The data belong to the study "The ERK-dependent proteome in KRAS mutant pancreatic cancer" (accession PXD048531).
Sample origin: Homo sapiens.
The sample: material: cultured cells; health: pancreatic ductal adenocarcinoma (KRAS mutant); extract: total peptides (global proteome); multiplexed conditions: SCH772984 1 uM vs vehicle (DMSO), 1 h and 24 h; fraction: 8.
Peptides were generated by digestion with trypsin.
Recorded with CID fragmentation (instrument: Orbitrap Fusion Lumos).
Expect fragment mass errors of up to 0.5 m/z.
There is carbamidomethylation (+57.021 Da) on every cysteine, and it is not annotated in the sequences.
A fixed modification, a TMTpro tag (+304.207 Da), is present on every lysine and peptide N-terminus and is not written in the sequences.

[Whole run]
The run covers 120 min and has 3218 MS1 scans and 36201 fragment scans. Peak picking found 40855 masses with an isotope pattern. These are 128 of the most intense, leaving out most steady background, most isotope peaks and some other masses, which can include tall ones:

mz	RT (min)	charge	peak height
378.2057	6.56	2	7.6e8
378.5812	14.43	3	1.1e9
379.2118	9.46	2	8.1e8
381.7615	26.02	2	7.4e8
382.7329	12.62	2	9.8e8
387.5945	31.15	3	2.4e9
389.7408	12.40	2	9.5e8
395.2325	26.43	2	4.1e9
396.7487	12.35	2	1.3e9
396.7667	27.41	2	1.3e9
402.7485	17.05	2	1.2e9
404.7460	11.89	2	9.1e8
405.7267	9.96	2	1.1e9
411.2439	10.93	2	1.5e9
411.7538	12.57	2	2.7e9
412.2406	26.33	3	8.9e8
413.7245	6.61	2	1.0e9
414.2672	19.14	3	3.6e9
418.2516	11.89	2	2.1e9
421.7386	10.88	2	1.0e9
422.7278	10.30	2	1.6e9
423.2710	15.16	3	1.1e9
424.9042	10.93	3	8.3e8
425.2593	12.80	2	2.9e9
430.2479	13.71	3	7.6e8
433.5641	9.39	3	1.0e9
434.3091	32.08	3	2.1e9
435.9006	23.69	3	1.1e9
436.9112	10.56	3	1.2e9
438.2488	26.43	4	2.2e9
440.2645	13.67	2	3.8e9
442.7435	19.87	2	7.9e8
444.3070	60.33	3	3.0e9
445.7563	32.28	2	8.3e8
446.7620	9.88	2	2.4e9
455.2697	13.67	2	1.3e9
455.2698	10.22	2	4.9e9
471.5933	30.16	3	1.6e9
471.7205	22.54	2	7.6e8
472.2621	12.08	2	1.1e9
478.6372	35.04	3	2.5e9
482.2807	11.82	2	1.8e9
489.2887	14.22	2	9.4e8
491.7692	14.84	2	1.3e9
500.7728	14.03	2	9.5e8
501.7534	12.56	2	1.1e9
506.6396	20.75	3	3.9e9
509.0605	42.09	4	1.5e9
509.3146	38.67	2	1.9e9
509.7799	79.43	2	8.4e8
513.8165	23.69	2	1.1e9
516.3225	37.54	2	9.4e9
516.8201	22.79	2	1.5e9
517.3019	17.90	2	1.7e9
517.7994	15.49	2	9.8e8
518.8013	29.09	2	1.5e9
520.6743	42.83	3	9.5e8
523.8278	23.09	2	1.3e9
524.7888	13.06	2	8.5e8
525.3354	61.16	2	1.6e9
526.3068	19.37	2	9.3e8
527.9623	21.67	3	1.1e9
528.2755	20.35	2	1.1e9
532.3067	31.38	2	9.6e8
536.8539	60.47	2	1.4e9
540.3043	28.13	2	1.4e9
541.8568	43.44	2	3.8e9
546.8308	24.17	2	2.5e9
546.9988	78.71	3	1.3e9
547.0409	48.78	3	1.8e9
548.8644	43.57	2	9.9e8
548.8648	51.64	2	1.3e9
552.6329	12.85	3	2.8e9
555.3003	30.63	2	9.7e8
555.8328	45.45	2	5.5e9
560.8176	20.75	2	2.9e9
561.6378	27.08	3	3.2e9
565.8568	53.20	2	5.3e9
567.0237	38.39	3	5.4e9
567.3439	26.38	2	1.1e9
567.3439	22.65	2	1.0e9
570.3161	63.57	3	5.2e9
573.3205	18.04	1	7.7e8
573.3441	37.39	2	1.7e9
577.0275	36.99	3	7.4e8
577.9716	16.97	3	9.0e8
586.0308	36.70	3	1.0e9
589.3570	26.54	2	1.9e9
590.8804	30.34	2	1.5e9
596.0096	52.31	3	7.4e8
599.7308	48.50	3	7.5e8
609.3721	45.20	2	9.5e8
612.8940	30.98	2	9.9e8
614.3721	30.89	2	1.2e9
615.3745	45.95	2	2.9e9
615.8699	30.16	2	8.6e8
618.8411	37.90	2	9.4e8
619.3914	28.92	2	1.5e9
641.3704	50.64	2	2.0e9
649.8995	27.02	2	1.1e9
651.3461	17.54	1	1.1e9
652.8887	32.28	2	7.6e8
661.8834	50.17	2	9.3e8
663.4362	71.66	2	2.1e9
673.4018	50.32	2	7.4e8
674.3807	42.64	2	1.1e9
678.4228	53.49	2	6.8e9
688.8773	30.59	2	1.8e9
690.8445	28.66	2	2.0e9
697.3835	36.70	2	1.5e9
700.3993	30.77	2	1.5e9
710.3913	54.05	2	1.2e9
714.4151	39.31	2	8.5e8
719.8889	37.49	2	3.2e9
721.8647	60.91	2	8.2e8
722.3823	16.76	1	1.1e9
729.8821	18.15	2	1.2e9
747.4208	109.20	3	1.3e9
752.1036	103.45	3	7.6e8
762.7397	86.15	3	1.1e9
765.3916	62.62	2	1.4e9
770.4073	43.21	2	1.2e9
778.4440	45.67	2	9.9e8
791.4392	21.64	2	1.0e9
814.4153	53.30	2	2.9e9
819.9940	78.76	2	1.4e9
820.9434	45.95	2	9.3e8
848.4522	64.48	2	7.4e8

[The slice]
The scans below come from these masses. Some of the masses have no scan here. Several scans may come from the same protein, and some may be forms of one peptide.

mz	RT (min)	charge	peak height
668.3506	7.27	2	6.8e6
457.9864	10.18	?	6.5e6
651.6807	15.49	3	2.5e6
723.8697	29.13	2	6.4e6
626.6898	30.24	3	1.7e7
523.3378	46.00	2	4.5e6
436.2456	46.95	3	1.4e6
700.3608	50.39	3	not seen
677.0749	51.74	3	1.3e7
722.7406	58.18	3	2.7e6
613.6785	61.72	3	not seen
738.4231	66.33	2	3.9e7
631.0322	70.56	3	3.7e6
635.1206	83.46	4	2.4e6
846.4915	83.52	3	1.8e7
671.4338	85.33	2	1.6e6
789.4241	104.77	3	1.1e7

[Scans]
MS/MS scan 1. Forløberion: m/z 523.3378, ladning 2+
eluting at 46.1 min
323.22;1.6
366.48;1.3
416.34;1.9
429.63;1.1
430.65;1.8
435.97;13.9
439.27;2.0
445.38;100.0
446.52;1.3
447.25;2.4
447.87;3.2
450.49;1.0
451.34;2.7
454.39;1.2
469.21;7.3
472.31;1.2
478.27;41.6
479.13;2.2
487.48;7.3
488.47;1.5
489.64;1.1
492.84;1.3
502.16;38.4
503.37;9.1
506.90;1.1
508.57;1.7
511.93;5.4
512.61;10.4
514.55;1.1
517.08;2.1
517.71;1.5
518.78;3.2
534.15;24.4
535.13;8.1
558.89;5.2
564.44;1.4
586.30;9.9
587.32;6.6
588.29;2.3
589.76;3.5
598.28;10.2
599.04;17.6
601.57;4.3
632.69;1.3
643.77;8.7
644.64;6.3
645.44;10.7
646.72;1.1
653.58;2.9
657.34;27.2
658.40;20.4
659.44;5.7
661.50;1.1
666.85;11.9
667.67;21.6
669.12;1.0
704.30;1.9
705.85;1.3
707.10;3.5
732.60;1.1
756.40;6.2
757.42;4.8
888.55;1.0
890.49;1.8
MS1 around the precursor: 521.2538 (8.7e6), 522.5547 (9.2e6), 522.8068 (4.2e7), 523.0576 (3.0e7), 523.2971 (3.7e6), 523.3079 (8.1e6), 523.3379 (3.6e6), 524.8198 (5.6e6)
Labelled peaks: 447.25 is b2+, 502.16 is y4+, 599.04 is y5+, 645.44 is b4+
Peptide call: AAPTLLR
Estimated confidence: 0.80
Protein: 7-alpha-hydroxycholest-4-en-3-one 12-alpha-hydroxylase (CYP8B1, Q9UNU6), if the peptide is right

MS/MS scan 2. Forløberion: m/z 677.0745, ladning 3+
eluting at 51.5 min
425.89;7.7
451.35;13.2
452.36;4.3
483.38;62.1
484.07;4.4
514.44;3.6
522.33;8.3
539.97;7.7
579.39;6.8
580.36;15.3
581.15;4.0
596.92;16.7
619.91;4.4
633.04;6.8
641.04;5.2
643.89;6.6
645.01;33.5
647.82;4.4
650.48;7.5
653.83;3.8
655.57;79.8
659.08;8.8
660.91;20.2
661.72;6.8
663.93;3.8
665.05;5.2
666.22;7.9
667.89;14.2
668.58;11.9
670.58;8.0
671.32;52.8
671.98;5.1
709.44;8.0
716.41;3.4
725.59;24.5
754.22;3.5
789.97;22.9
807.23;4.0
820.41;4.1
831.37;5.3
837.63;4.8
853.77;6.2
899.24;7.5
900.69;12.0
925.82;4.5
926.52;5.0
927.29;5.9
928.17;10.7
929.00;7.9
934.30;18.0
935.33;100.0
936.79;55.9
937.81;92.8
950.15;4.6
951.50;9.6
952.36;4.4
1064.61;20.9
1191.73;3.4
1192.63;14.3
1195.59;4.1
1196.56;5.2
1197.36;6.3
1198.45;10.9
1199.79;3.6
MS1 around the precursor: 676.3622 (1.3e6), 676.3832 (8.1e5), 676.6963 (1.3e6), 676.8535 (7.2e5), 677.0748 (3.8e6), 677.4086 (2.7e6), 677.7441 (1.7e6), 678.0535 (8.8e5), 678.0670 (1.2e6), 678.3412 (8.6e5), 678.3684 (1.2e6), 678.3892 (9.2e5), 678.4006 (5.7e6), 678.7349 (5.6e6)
Labelled peaks: 451.35 is y1+, 452.36 is y1+ 13C, 483.38 is b3++, 539.97 is b4++, 580.36 is y2+, 596.92 is b5++, 660.91 is b6++, 671.32 is precursor-H2O+++, 709.44 is y3+, 725.59 is b7++, 789.97 is b8++, 820.41 is y4-NH3+, 951.50 is y5+, 952.36 is y5+ 13C, 1064.61 is y6+, 1192.63 is b5+
Peptide call: KLDLNQEEK
Estimated confidence: 0.99
Protein: DNA repair protein XRCC1 (XRCC1, P18887)

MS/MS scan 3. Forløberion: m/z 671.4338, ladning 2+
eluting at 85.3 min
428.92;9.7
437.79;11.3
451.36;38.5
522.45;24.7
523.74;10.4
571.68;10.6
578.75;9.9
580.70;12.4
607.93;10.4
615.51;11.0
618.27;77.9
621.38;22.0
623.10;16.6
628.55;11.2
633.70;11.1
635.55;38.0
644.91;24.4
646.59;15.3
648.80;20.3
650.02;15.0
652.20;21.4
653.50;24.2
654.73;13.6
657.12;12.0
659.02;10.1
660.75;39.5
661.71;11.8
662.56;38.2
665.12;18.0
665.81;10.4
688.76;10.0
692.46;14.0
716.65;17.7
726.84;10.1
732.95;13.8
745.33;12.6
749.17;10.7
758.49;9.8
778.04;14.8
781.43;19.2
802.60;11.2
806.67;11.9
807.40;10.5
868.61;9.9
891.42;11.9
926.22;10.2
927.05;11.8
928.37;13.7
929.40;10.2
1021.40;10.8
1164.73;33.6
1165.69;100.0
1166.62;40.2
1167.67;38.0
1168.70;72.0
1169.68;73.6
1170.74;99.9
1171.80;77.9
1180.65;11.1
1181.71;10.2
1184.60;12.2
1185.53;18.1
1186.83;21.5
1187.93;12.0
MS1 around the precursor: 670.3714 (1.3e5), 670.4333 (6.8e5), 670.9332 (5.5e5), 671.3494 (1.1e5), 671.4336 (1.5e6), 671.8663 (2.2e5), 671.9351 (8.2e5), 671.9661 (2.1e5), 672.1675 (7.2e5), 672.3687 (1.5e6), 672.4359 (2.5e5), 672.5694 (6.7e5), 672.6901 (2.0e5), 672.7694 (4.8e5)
Labelled peaks: no assignments
Peptide call: unknown

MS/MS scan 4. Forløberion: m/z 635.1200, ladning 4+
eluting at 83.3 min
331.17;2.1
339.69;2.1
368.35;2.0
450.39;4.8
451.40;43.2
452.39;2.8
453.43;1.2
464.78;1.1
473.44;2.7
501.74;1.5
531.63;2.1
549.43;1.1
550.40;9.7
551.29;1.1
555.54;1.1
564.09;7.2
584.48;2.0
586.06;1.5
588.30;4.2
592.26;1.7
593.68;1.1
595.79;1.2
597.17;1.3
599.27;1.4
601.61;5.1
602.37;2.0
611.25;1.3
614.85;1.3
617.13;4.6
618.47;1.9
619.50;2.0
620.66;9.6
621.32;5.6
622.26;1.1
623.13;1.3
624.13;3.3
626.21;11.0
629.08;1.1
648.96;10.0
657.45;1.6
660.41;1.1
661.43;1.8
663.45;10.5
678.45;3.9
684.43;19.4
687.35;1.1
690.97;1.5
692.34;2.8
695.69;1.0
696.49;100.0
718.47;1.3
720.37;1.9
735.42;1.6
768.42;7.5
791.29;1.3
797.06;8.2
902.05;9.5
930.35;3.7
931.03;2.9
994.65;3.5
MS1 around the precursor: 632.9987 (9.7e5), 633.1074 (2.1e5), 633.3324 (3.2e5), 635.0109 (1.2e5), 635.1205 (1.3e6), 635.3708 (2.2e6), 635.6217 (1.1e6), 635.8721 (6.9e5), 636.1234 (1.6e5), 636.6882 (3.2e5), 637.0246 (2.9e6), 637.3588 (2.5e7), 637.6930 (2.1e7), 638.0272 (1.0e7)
Labelled peaks: 339.69 is y3++, 368.35 is y4++, 451.40 is y1+, 452.39 is y1+ 13C, 473.44 is y6++, 550.40 is y2+, 551.29 is y2+ 13C, 621.32 is y10++, 648.96 is b9++, 678.45 is y3+, 684.43 is b10++, 768.42 is b12++, 797.06 is b13++, 902.05 is b15++, 994.65 is b17++
Peptide call: LTHVDSPLEAPAGPLGQVK
Estimated confidence: 0.99
Protein: Extended synaptotagmin-1 (ESYT1, Q9BSJ8)

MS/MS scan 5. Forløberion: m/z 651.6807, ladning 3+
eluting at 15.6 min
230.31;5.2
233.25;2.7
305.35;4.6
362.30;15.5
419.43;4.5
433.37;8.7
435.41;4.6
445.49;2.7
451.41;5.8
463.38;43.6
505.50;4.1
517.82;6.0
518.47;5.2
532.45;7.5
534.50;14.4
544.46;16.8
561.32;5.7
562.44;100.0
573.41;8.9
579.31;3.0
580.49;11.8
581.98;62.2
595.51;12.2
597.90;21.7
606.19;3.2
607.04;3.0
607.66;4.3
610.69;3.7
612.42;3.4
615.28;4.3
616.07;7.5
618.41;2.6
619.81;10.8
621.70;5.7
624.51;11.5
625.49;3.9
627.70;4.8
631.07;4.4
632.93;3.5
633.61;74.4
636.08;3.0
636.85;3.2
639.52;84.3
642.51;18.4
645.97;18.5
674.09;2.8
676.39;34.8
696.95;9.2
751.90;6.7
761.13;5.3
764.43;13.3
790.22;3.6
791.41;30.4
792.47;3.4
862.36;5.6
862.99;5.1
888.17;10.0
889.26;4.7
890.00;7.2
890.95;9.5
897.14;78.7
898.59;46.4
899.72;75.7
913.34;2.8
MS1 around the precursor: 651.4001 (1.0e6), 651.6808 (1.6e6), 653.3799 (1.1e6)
Labelled peaks: 433.37 is b1+ or y1-H2O+, 544.46 is b2-NH3+, 561.32 is b2+, 580.49 is y2+, 581.98 is y7++, 595.51 is b7++, 639.52 is y8++, 645.97 is precursor-H2O+++, 676.39 is b3+, 696.95 is y9++, 761.13 is y10++, 764.43 is y4+, 791.41 is b4+, 792.47 is b4+ 13C
Peptide call: QQN[+0.9840]DQNRPSEK
Estimated confidence: 0.98
Protein: Nuclear speckle splicing regulatory protein 1 (NSRP1, Q9H0G5)

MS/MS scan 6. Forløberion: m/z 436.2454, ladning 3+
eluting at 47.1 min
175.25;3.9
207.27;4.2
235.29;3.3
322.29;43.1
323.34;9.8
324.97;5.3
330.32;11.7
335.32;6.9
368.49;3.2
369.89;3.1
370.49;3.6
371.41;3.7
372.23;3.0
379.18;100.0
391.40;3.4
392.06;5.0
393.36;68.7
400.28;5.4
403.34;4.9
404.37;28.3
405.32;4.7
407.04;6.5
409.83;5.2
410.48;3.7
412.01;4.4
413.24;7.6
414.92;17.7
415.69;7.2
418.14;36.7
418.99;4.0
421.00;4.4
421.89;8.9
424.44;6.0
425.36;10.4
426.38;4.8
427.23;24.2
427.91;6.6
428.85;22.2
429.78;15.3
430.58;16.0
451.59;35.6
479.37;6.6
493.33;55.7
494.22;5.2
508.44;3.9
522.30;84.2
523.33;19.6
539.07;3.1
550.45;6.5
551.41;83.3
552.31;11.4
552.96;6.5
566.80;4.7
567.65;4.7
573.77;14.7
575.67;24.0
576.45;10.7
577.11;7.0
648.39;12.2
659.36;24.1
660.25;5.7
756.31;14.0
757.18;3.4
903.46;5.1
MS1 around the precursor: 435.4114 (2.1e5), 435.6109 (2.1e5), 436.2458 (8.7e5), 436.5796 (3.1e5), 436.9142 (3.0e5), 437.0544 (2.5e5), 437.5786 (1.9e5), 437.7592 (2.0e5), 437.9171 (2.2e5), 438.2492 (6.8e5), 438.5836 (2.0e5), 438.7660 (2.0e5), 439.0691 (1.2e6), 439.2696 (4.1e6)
Labelled peaks: 175.25 is y1+, 322.29 is y2+, 330.32 is y5++, 379.18 is y6++, 393.36 is b4++, 404.37 is b1+, 405.32 is b1+ 13C, 428.85 is b5++, 430.58 is precursor-H2O+++, 493.33 is b6++, 522.30 is y4+, 523.33 is y4+ 13C, 551.41 is b2+, 552.31 is b2+ 13C, 648.39 is b3+, 659.36 is y5+, 660.25 is y5+ 13C, 756.31 is y6+, 757.18 is y6+ 13C, 903.46 is y7+
Peptide call: VFPHAEFR
Estimated confidence: 0.99
Protein: ATPase family AAA domain-containing protein 2 (ATAD2, Q6PL18)

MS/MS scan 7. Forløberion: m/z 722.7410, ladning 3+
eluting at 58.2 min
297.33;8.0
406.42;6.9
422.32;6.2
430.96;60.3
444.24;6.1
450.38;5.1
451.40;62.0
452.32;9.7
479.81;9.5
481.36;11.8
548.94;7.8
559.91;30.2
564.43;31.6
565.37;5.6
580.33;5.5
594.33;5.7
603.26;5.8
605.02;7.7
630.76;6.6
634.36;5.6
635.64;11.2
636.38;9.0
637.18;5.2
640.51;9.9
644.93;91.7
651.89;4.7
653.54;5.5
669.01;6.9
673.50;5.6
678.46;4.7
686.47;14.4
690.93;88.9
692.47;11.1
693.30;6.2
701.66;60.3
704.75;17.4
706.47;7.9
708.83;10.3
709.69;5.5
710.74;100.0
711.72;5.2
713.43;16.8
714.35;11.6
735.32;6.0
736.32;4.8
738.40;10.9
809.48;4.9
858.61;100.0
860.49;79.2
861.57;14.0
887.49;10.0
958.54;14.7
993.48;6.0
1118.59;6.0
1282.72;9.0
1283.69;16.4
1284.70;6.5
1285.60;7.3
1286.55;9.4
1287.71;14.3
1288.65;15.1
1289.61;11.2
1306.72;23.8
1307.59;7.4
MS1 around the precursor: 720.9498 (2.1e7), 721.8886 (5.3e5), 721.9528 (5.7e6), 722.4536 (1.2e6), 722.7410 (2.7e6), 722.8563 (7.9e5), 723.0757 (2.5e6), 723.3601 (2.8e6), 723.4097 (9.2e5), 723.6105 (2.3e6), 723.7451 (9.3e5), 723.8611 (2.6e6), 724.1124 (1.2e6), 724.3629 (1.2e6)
Labelled peaks: 406.42 is b1+, 430.96 is y5++, 451.40 is y1+, 452.32 is y1+ 13C, 479.81 is b7++, 481.36 is y6++, 559.91 is b8++, 564.43 is y2+, 565.37 is y2+ 13C, 594.33 is b9-H2O++, 603.26 is b9++, 605.02 is y8++, 640.51 is y9++, 644.93 is b10-H2O++, 692.47 is y3+, 693.30 is y3+ 13C, 858.61 is b14++, 860.49 is y5+, 861.57 is y5+ 13C, 887.49 is b6+, 958.54 is b7+, 1118.59 is b8+, 1288.65 is b10-H2O+, 1289.61 is b10-H2O+ 13C, 1306.72 is b10+, 1307.59 is b10+ 13C
Peptide call: TPSTPVACSTPAQLK
Estimated confidence: 0.99
Protein: ATPase family AAA domain-containing protein 2 (ATAD2, Q6PL18)

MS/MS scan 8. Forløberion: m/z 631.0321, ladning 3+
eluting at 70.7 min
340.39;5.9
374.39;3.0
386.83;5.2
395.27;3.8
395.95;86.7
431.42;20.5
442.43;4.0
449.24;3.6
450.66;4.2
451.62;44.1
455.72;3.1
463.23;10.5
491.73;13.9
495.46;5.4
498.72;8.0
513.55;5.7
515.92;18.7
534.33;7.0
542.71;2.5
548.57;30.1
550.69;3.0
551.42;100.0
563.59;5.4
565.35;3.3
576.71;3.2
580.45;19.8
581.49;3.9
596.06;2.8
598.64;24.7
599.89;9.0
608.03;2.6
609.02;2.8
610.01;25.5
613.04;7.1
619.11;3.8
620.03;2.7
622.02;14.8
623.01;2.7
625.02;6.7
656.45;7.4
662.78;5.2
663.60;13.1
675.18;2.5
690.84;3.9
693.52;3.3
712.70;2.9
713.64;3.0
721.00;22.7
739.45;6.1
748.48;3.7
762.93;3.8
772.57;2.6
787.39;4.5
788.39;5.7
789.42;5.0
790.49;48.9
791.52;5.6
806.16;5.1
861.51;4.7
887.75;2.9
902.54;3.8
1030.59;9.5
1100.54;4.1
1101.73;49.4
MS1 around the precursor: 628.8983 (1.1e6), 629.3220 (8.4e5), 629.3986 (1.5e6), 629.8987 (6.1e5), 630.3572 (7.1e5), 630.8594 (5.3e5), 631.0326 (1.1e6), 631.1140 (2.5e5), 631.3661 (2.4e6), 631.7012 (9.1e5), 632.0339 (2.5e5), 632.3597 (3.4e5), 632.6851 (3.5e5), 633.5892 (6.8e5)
Labelled peaks: 395.95 is y4++, 431.42 is y5++, 451.62 is y1+ or b5++, 495.46 is y6++, 515.92 is b6++, 548.57 is a3+, 551.42 is b7++, 580.45 is y2+, 581.49 is y2+ 13C, 693.52 is y3+, 721.00 is b10++, 739.45 is b4+, 772.57 is y4-H2O+, 790.49 is y4+, 791.52 is y4+ 13C, 861.51 is y5+, 902.54 is b5+, 1030.59 is b6+, 1101.73 is b7+
Peptide call: ATVYYQAPLEK
Estimated confidence: 0.99
Protein: ATPase family AAA domain-containing protein 2 (ATAD2, Q6PL18)

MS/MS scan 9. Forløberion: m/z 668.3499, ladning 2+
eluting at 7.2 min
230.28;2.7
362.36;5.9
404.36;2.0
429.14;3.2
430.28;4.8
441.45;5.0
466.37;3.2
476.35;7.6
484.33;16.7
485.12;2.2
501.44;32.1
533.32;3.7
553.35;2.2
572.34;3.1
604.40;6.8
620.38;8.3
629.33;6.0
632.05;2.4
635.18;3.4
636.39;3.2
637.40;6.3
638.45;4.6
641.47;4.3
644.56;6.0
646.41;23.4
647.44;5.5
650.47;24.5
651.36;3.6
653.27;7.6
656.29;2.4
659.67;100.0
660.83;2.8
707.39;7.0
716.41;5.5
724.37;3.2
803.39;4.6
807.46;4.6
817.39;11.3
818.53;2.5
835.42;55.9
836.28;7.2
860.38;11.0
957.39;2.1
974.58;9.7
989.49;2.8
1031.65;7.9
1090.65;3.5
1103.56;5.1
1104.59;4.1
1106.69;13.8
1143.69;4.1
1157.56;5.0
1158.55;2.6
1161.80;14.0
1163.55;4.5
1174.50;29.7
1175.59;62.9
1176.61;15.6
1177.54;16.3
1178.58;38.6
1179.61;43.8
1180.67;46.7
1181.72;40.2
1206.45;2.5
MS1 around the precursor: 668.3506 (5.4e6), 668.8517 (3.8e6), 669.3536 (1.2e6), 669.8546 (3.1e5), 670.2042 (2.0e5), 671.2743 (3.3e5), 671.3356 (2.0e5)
Labelled peaks: 362.36 is b1+, 404.36 is y4+, 476.35 is b2+, 484.33 is y5-NH3+, 501.44 is y5+, 533.32 is b3+, 620.38 is b4+, 629.33 is y6+, 659.67 is precursor-H2O++, 707.39 is b5+, 716.41 is y7+, 803.39 is y8+, 807.46 is a6+, 817.39 is b6-H2O+, 835.42 is b6+, 836.28 is b6+ 13C, 860.38 is y9+, 974.58 is y10+, 989.49 is b8+, 1090.65 is b9+, 1143.69 is b10-H2O+, 1161.80 is b10+
Peptide call: GNGSSQPGTAR
Estimated confidence: 0.99
Protein: Ras-related protein Rab-21 (RAB21, Q9UL25)

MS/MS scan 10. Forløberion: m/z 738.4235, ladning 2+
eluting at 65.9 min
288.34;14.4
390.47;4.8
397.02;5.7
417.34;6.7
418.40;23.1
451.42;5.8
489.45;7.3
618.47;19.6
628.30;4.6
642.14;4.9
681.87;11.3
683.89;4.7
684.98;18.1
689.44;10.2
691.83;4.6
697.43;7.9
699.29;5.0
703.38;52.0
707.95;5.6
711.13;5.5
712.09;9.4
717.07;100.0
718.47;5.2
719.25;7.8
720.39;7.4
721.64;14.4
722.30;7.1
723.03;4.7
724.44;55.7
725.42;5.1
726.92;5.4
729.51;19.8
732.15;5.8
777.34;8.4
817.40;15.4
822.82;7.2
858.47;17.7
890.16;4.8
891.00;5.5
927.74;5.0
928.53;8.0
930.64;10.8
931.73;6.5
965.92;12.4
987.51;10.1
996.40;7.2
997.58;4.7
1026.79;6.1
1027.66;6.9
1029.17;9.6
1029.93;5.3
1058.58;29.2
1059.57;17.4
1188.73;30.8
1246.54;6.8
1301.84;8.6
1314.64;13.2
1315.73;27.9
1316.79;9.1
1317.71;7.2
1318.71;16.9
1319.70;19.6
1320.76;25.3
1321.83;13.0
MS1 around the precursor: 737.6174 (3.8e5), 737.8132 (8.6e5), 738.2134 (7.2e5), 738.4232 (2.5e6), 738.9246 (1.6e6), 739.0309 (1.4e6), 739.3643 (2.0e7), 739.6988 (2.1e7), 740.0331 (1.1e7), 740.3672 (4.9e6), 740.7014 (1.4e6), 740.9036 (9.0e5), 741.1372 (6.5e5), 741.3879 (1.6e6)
Labelled peaks: 288.34 is y2+, 390.47 is a1+, 417.34 is y3+, 418.40 is b1+, 489.45 is b2+, 618.47 is b3+, 689.44 is b4+, 729.51 is precursor-H2O++, 817.40 is b5+, 858.47 is y7+, 930.64 is b6+, 931.73 is b6+ 13C, 987.51 is y8+, 1058.58 is y9+, 1188.73 is b8+, 1301.84 is b9+
Peptide call: LAEAQIEELR
Estimated confidence: 0.99
Protein: Diablo IAP-binding mitochondrial protein (DIABLO, Q9NR28)

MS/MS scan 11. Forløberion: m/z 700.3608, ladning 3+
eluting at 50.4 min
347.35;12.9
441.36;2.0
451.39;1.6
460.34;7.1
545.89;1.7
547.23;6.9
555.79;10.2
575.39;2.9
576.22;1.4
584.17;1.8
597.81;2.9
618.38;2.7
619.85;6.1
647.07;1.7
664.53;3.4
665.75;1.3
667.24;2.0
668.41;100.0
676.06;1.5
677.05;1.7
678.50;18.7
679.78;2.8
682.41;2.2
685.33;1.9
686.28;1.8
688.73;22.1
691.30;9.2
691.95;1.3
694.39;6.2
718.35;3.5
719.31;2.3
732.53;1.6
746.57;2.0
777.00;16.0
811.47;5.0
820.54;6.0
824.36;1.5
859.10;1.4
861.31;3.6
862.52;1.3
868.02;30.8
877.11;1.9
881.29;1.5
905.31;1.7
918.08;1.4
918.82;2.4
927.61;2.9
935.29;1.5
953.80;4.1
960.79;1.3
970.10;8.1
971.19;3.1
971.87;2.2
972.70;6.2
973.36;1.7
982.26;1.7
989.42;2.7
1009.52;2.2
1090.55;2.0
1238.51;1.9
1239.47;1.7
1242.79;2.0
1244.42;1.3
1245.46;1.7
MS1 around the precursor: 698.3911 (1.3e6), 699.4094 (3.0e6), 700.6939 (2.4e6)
Labelled peaks: 347.35 is y3+, 460.34 is y4+, 547.23 is y5+, 555.79 is b8++, 575.39 is b9-H2O++, 618.38 is y6+, 619.85 is b10++, 668.41 is b11-H2O++, 682.41 is y13-H2O++, 691.30 is y13++, 694.39 is precursor-H2O+++, 718.35 is b5+, 777.00 is b13++, 811.47 is b14-H2O++, 820.54 is b14++, 861.31 is y8+, 868.02 is b15-H2O++, 927.61 is b16++, 989.42 is y10+, 1009.52 is b7+, 1090.55 is y11+
Peptide call: AAEAAYQTGADQASITAR
Estimated confidence: 0.99
Protein: Diablo IAP-binding mitochondrial protein (DIABLO, Q9NR28)

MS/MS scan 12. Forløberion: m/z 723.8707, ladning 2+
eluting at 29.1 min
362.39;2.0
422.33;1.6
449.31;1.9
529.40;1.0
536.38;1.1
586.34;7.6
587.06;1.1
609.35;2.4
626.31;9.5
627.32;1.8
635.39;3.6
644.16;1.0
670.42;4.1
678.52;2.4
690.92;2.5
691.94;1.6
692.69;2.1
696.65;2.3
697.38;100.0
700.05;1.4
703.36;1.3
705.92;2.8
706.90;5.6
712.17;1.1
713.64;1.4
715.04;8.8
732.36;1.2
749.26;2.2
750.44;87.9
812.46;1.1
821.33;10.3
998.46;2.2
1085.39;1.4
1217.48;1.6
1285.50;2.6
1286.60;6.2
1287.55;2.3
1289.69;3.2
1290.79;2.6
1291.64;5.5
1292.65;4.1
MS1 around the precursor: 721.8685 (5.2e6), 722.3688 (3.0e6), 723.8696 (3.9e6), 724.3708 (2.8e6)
Labelled peaks: 449.31 is b2+, 586.34 is b9++, 609.35 is y5-NH3+, 626.31 is y5+, 627.32 is y5+ 13C, 635.39 is b4+, 697.38 is y6+, 715.04 is precursor-H2O++, 732.36 is b5-H2O+, 750.44 is b5+, 821.33 is b6+, 998.46 is y9+
Peptide call: GSSVDAPPRPC
Estimated confidence: 0.99
Protein: Extended synaptotagmin-1 (ESYT1, Q9BSJ8)

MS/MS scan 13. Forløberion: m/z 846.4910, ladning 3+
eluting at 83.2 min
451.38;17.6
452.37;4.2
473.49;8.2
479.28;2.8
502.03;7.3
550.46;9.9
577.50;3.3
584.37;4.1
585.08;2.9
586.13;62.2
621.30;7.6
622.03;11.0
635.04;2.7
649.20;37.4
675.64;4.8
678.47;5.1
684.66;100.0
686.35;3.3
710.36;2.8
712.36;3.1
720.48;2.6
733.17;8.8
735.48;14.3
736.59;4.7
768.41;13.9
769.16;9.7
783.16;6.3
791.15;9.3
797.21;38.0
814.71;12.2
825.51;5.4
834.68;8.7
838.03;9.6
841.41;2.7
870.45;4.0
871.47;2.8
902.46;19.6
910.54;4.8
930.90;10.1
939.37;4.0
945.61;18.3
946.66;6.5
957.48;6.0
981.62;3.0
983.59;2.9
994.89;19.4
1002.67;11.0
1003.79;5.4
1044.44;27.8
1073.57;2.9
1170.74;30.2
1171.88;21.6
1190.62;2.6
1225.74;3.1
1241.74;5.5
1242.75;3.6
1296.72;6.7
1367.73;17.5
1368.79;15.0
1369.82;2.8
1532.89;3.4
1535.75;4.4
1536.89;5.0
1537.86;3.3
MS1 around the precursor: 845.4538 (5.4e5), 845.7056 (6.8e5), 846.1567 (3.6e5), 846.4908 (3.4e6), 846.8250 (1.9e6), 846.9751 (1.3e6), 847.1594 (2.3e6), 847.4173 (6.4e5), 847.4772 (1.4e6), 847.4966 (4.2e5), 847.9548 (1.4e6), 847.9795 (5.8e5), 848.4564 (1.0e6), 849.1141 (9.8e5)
Same neutral mass as scan 4, in a different charge state and at about the same time. Shared peaks include that scan's b12++, b13++, b15++, b17++, y1+, y2+, y3+ and y6++.
Labelled peaks: 451.38 is y1+, 452.37 is y1+ 13C, 473.49 is y6++, 479.28 is b6++, 502.03 is y7++, 550.46 is y2+, 584.37 is b8++, 586.13 is y9++, 649.20 is b9++, 678.47 is y3+, 684.66 is b10++, 733.17 is b11++, 735.48 is y4+, 736.59 is y4+ 13C, 768.41 is b12++, 791.15 is y13++, 797.21 is b13++, 825.51 is y14-H2O++, 834.68 is y14++, 870.45 is b5+, 871.47 is b5+ 13C, 902.46 is b15++, 930.90 is b16++, 945.61 is y6+, 946.66 is y6+ 13C, 957.48 is b6+, 994.89 is b17++, 1002.67 is y7+, 1003.79 is y7+ 13C, 1044.44 is b18++, 1073.57 is y8+, 1170.74 is y9+, 1171.88 is y9+ 13C, 1241.74 is y10+, 1242.75 is y10+ 13C, 1296.72 is b9+, 1367.73 is b10+, 1368.79 is b10+ 13C, 1535.75 is b12+, 1536.89 is b12+ 13C
Peptide call: LTHVDSPLEAPAGPLGQVK
Estimated confidence: 0.99
Protein: Extended synaptotagmin-1 (ESYT1, Q9BSJ8)

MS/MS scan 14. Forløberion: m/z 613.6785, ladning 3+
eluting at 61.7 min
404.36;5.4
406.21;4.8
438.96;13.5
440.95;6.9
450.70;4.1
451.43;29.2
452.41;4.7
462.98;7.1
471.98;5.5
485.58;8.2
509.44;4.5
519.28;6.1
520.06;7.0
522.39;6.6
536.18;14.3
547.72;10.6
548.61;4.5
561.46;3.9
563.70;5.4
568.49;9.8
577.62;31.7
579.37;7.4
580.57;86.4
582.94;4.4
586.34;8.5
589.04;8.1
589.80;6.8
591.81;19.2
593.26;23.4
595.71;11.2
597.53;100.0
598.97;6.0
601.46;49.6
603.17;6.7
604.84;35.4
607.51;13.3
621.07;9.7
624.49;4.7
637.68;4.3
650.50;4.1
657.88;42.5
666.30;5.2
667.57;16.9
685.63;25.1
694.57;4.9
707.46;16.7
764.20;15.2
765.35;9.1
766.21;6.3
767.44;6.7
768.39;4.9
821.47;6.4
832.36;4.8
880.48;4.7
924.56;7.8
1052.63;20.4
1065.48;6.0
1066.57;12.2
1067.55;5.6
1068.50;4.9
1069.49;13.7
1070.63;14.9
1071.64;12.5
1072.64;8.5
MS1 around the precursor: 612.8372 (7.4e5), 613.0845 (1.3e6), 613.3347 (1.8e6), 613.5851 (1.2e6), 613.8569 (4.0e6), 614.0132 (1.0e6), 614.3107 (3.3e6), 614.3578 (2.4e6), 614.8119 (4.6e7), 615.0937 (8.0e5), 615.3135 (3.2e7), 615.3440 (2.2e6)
Labelled peaks: 451.43 is y1+, 452.41 is y1+ 13C, 485.58 is b5++, 536.18 is b6++, 577.62 is b7-H2O++, 580.57 is y2+, 586.34 is b7++, 607.51 is precursor-H2O+++, 621.07 is b8-H2O++, 637.68 is y8++, 650.50 is y3-NH3+, 667.57 is y3+, 685.63 is b9-H2O++, 694.57 is b9++, 1052.63 is b6-H2O+, 1070.63 is b6+, 1071.64 is b6+ 13C
Peptide call: YPQIYTTSEK as its M+1 isotope
Estimated confidence: 0.99
Protein: ATPase family AAA domain-containing protein 2 (ATAD2, Q6PL18)

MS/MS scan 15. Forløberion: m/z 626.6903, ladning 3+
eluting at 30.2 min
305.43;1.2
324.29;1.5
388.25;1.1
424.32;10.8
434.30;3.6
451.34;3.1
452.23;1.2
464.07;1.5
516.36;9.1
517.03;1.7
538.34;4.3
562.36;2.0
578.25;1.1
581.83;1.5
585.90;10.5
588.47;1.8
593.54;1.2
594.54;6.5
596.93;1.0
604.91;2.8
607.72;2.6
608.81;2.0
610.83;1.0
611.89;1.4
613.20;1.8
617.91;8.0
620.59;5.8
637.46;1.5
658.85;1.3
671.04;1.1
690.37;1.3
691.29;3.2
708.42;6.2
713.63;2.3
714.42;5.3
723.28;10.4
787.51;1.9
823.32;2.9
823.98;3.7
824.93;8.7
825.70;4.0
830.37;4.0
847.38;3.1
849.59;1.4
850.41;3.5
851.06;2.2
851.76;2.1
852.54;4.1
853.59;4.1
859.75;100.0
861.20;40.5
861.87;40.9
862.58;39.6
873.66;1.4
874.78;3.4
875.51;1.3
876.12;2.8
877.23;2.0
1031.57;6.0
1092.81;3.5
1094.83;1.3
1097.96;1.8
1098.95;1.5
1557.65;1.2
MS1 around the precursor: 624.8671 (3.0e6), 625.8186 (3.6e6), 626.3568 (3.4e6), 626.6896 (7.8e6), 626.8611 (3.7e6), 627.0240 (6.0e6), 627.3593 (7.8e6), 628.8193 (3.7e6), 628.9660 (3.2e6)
Labelled peaks: 424.32 is b4++, 451.34 is y1+, 452.23 is y1+ 13C, 516.36 is y7++, 538.34 is y2+, 562.36 is b2+, 585.90 is b7++, 594.54 is y8++, 691.29 is b3+, 708.42 is y4+, 723.28 is y10++, 830.37 is b4-NH3+, 847.38 is b4+, 1031.57 is y7+
Peptide call: EQERPPEAVSK
Estimated confidence: 0.99
Protein: Nuclear speckle splicing regulatory protein 1 (NSRP1, Q9H0G5)

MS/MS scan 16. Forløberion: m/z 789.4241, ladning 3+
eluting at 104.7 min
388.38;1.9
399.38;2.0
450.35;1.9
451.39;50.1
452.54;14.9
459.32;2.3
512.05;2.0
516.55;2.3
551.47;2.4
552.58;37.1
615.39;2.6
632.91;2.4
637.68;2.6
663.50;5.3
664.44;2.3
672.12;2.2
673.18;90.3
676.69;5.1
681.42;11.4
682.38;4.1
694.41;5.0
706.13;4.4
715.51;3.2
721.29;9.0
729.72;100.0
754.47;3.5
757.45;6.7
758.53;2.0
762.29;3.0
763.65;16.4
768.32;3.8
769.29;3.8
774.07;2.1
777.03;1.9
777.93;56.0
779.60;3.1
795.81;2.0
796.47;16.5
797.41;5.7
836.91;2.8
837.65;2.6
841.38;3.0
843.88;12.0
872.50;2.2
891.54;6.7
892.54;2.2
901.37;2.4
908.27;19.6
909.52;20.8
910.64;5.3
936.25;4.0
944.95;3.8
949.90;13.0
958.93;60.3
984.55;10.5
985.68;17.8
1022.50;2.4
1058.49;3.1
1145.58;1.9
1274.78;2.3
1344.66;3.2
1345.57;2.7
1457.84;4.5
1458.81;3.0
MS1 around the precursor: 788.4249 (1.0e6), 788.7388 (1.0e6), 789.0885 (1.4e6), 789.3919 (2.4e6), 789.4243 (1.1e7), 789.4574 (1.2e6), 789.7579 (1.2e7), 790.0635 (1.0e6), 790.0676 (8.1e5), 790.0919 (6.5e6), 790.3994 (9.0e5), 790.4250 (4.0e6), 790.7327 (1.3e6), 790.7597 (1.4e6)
Labelled peaks: 451.39 is y1+, 452.54 is y1+ 13C, 552.58 is y2+, 615.39 is b2+, 663.50 is y3-H2O+, 673.18 is b9++, 681.42 is y3+, 682.38 is y3+ 13C, 729.72 is b10++, 796.47 is y4+, 797.41 is y4+ 13C, 843.88 is b12++, 872.50 is b5+, 891.54 is y5-H2O+, 908.27 is b13++, 909.52 is y5+, 910.64 is y5+ 13C, 958.93 is b14++, 985.68 is b6+, 1145.58 is b7+, 1344.66 is b9+, 1345.57 is b9+ 13C, 1457.84 is b10+, 1458.81 is b10+ 13C
Peptide call: M[+15.9949]YGISLCQAILDETK
Estimated confidence: 0.99
Protein: Annexin A1 (ANXA1, P04083)

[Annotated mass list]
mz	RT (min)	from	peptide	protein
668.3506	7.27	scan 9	GNGSSQPGTAR	RAB21
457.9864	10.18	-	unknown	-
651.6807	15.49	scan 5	QQN[+0.9840]DQNRPSEK	NSRP1
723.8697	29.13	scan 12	GSSVDAPPRPC	ESYT1
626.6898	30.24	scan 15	EQERPPEAVSK	NSRP1
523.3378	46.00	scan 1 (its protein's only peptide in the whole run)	AAPTLLR (uncertain)	CYP8B1, if the peptide is right (rests on one peptide)
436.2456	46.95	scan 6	VFPHAEFR	ATAD2
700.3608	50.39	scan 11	AAEAAYQTGADQASITAR	DIABLO
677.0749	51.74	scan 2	KLDLNQEEK	XRCC1
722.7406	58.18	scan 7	TPSTPVACSTPAQLK	ATAD2
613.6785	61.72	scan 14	YPQIYTTSEK as its M+1 isotope	ATAD2
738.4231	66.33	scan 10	LAEAQIEELR	DIABLO
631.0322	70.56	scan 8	ATVYYQAPLEK	ATAD2
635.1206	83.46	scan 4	LTHVDSPLEAPAGPLGQVK	ESYT1
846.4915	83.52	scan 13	LTHVDSPLEAPAGPLGQVK	ESYT1
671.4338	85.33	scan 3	unknown	-
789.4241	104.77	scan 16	M[+15.9949]YGISLCQAILDETK	ANXA1

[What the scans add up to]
- Scans 4, 12 and 13: 2 peptides of Extended synaptotagmin-1 (ESYT1, Q9BSJ8). These scans cover residues 625-635 and 958-976 of its 1104 residues.
- Scans 5 and 15: 2 peptides of Nuclear speckle splicing regulatory protein 1 (NSRP1, Q9H0G5). These scans cover residues 397-407 and 512-522 of its 558 residues.
- Scans 6, 7, 8 and 14: 4 peptides of ATPase family AAA domain-containing protein 2 (ATAD2, Q6PL18). These scans cover residues 301-311, 655-664, 723-730 and 1149-1163 of its 1390 residues.
- Scans 10 and 11: 2 peptides of Diablo IAP-binding mitochondrial protein (DIABLO, Q9NR28). These scans cover residues 167-184 and 208-217 of its 239 residues.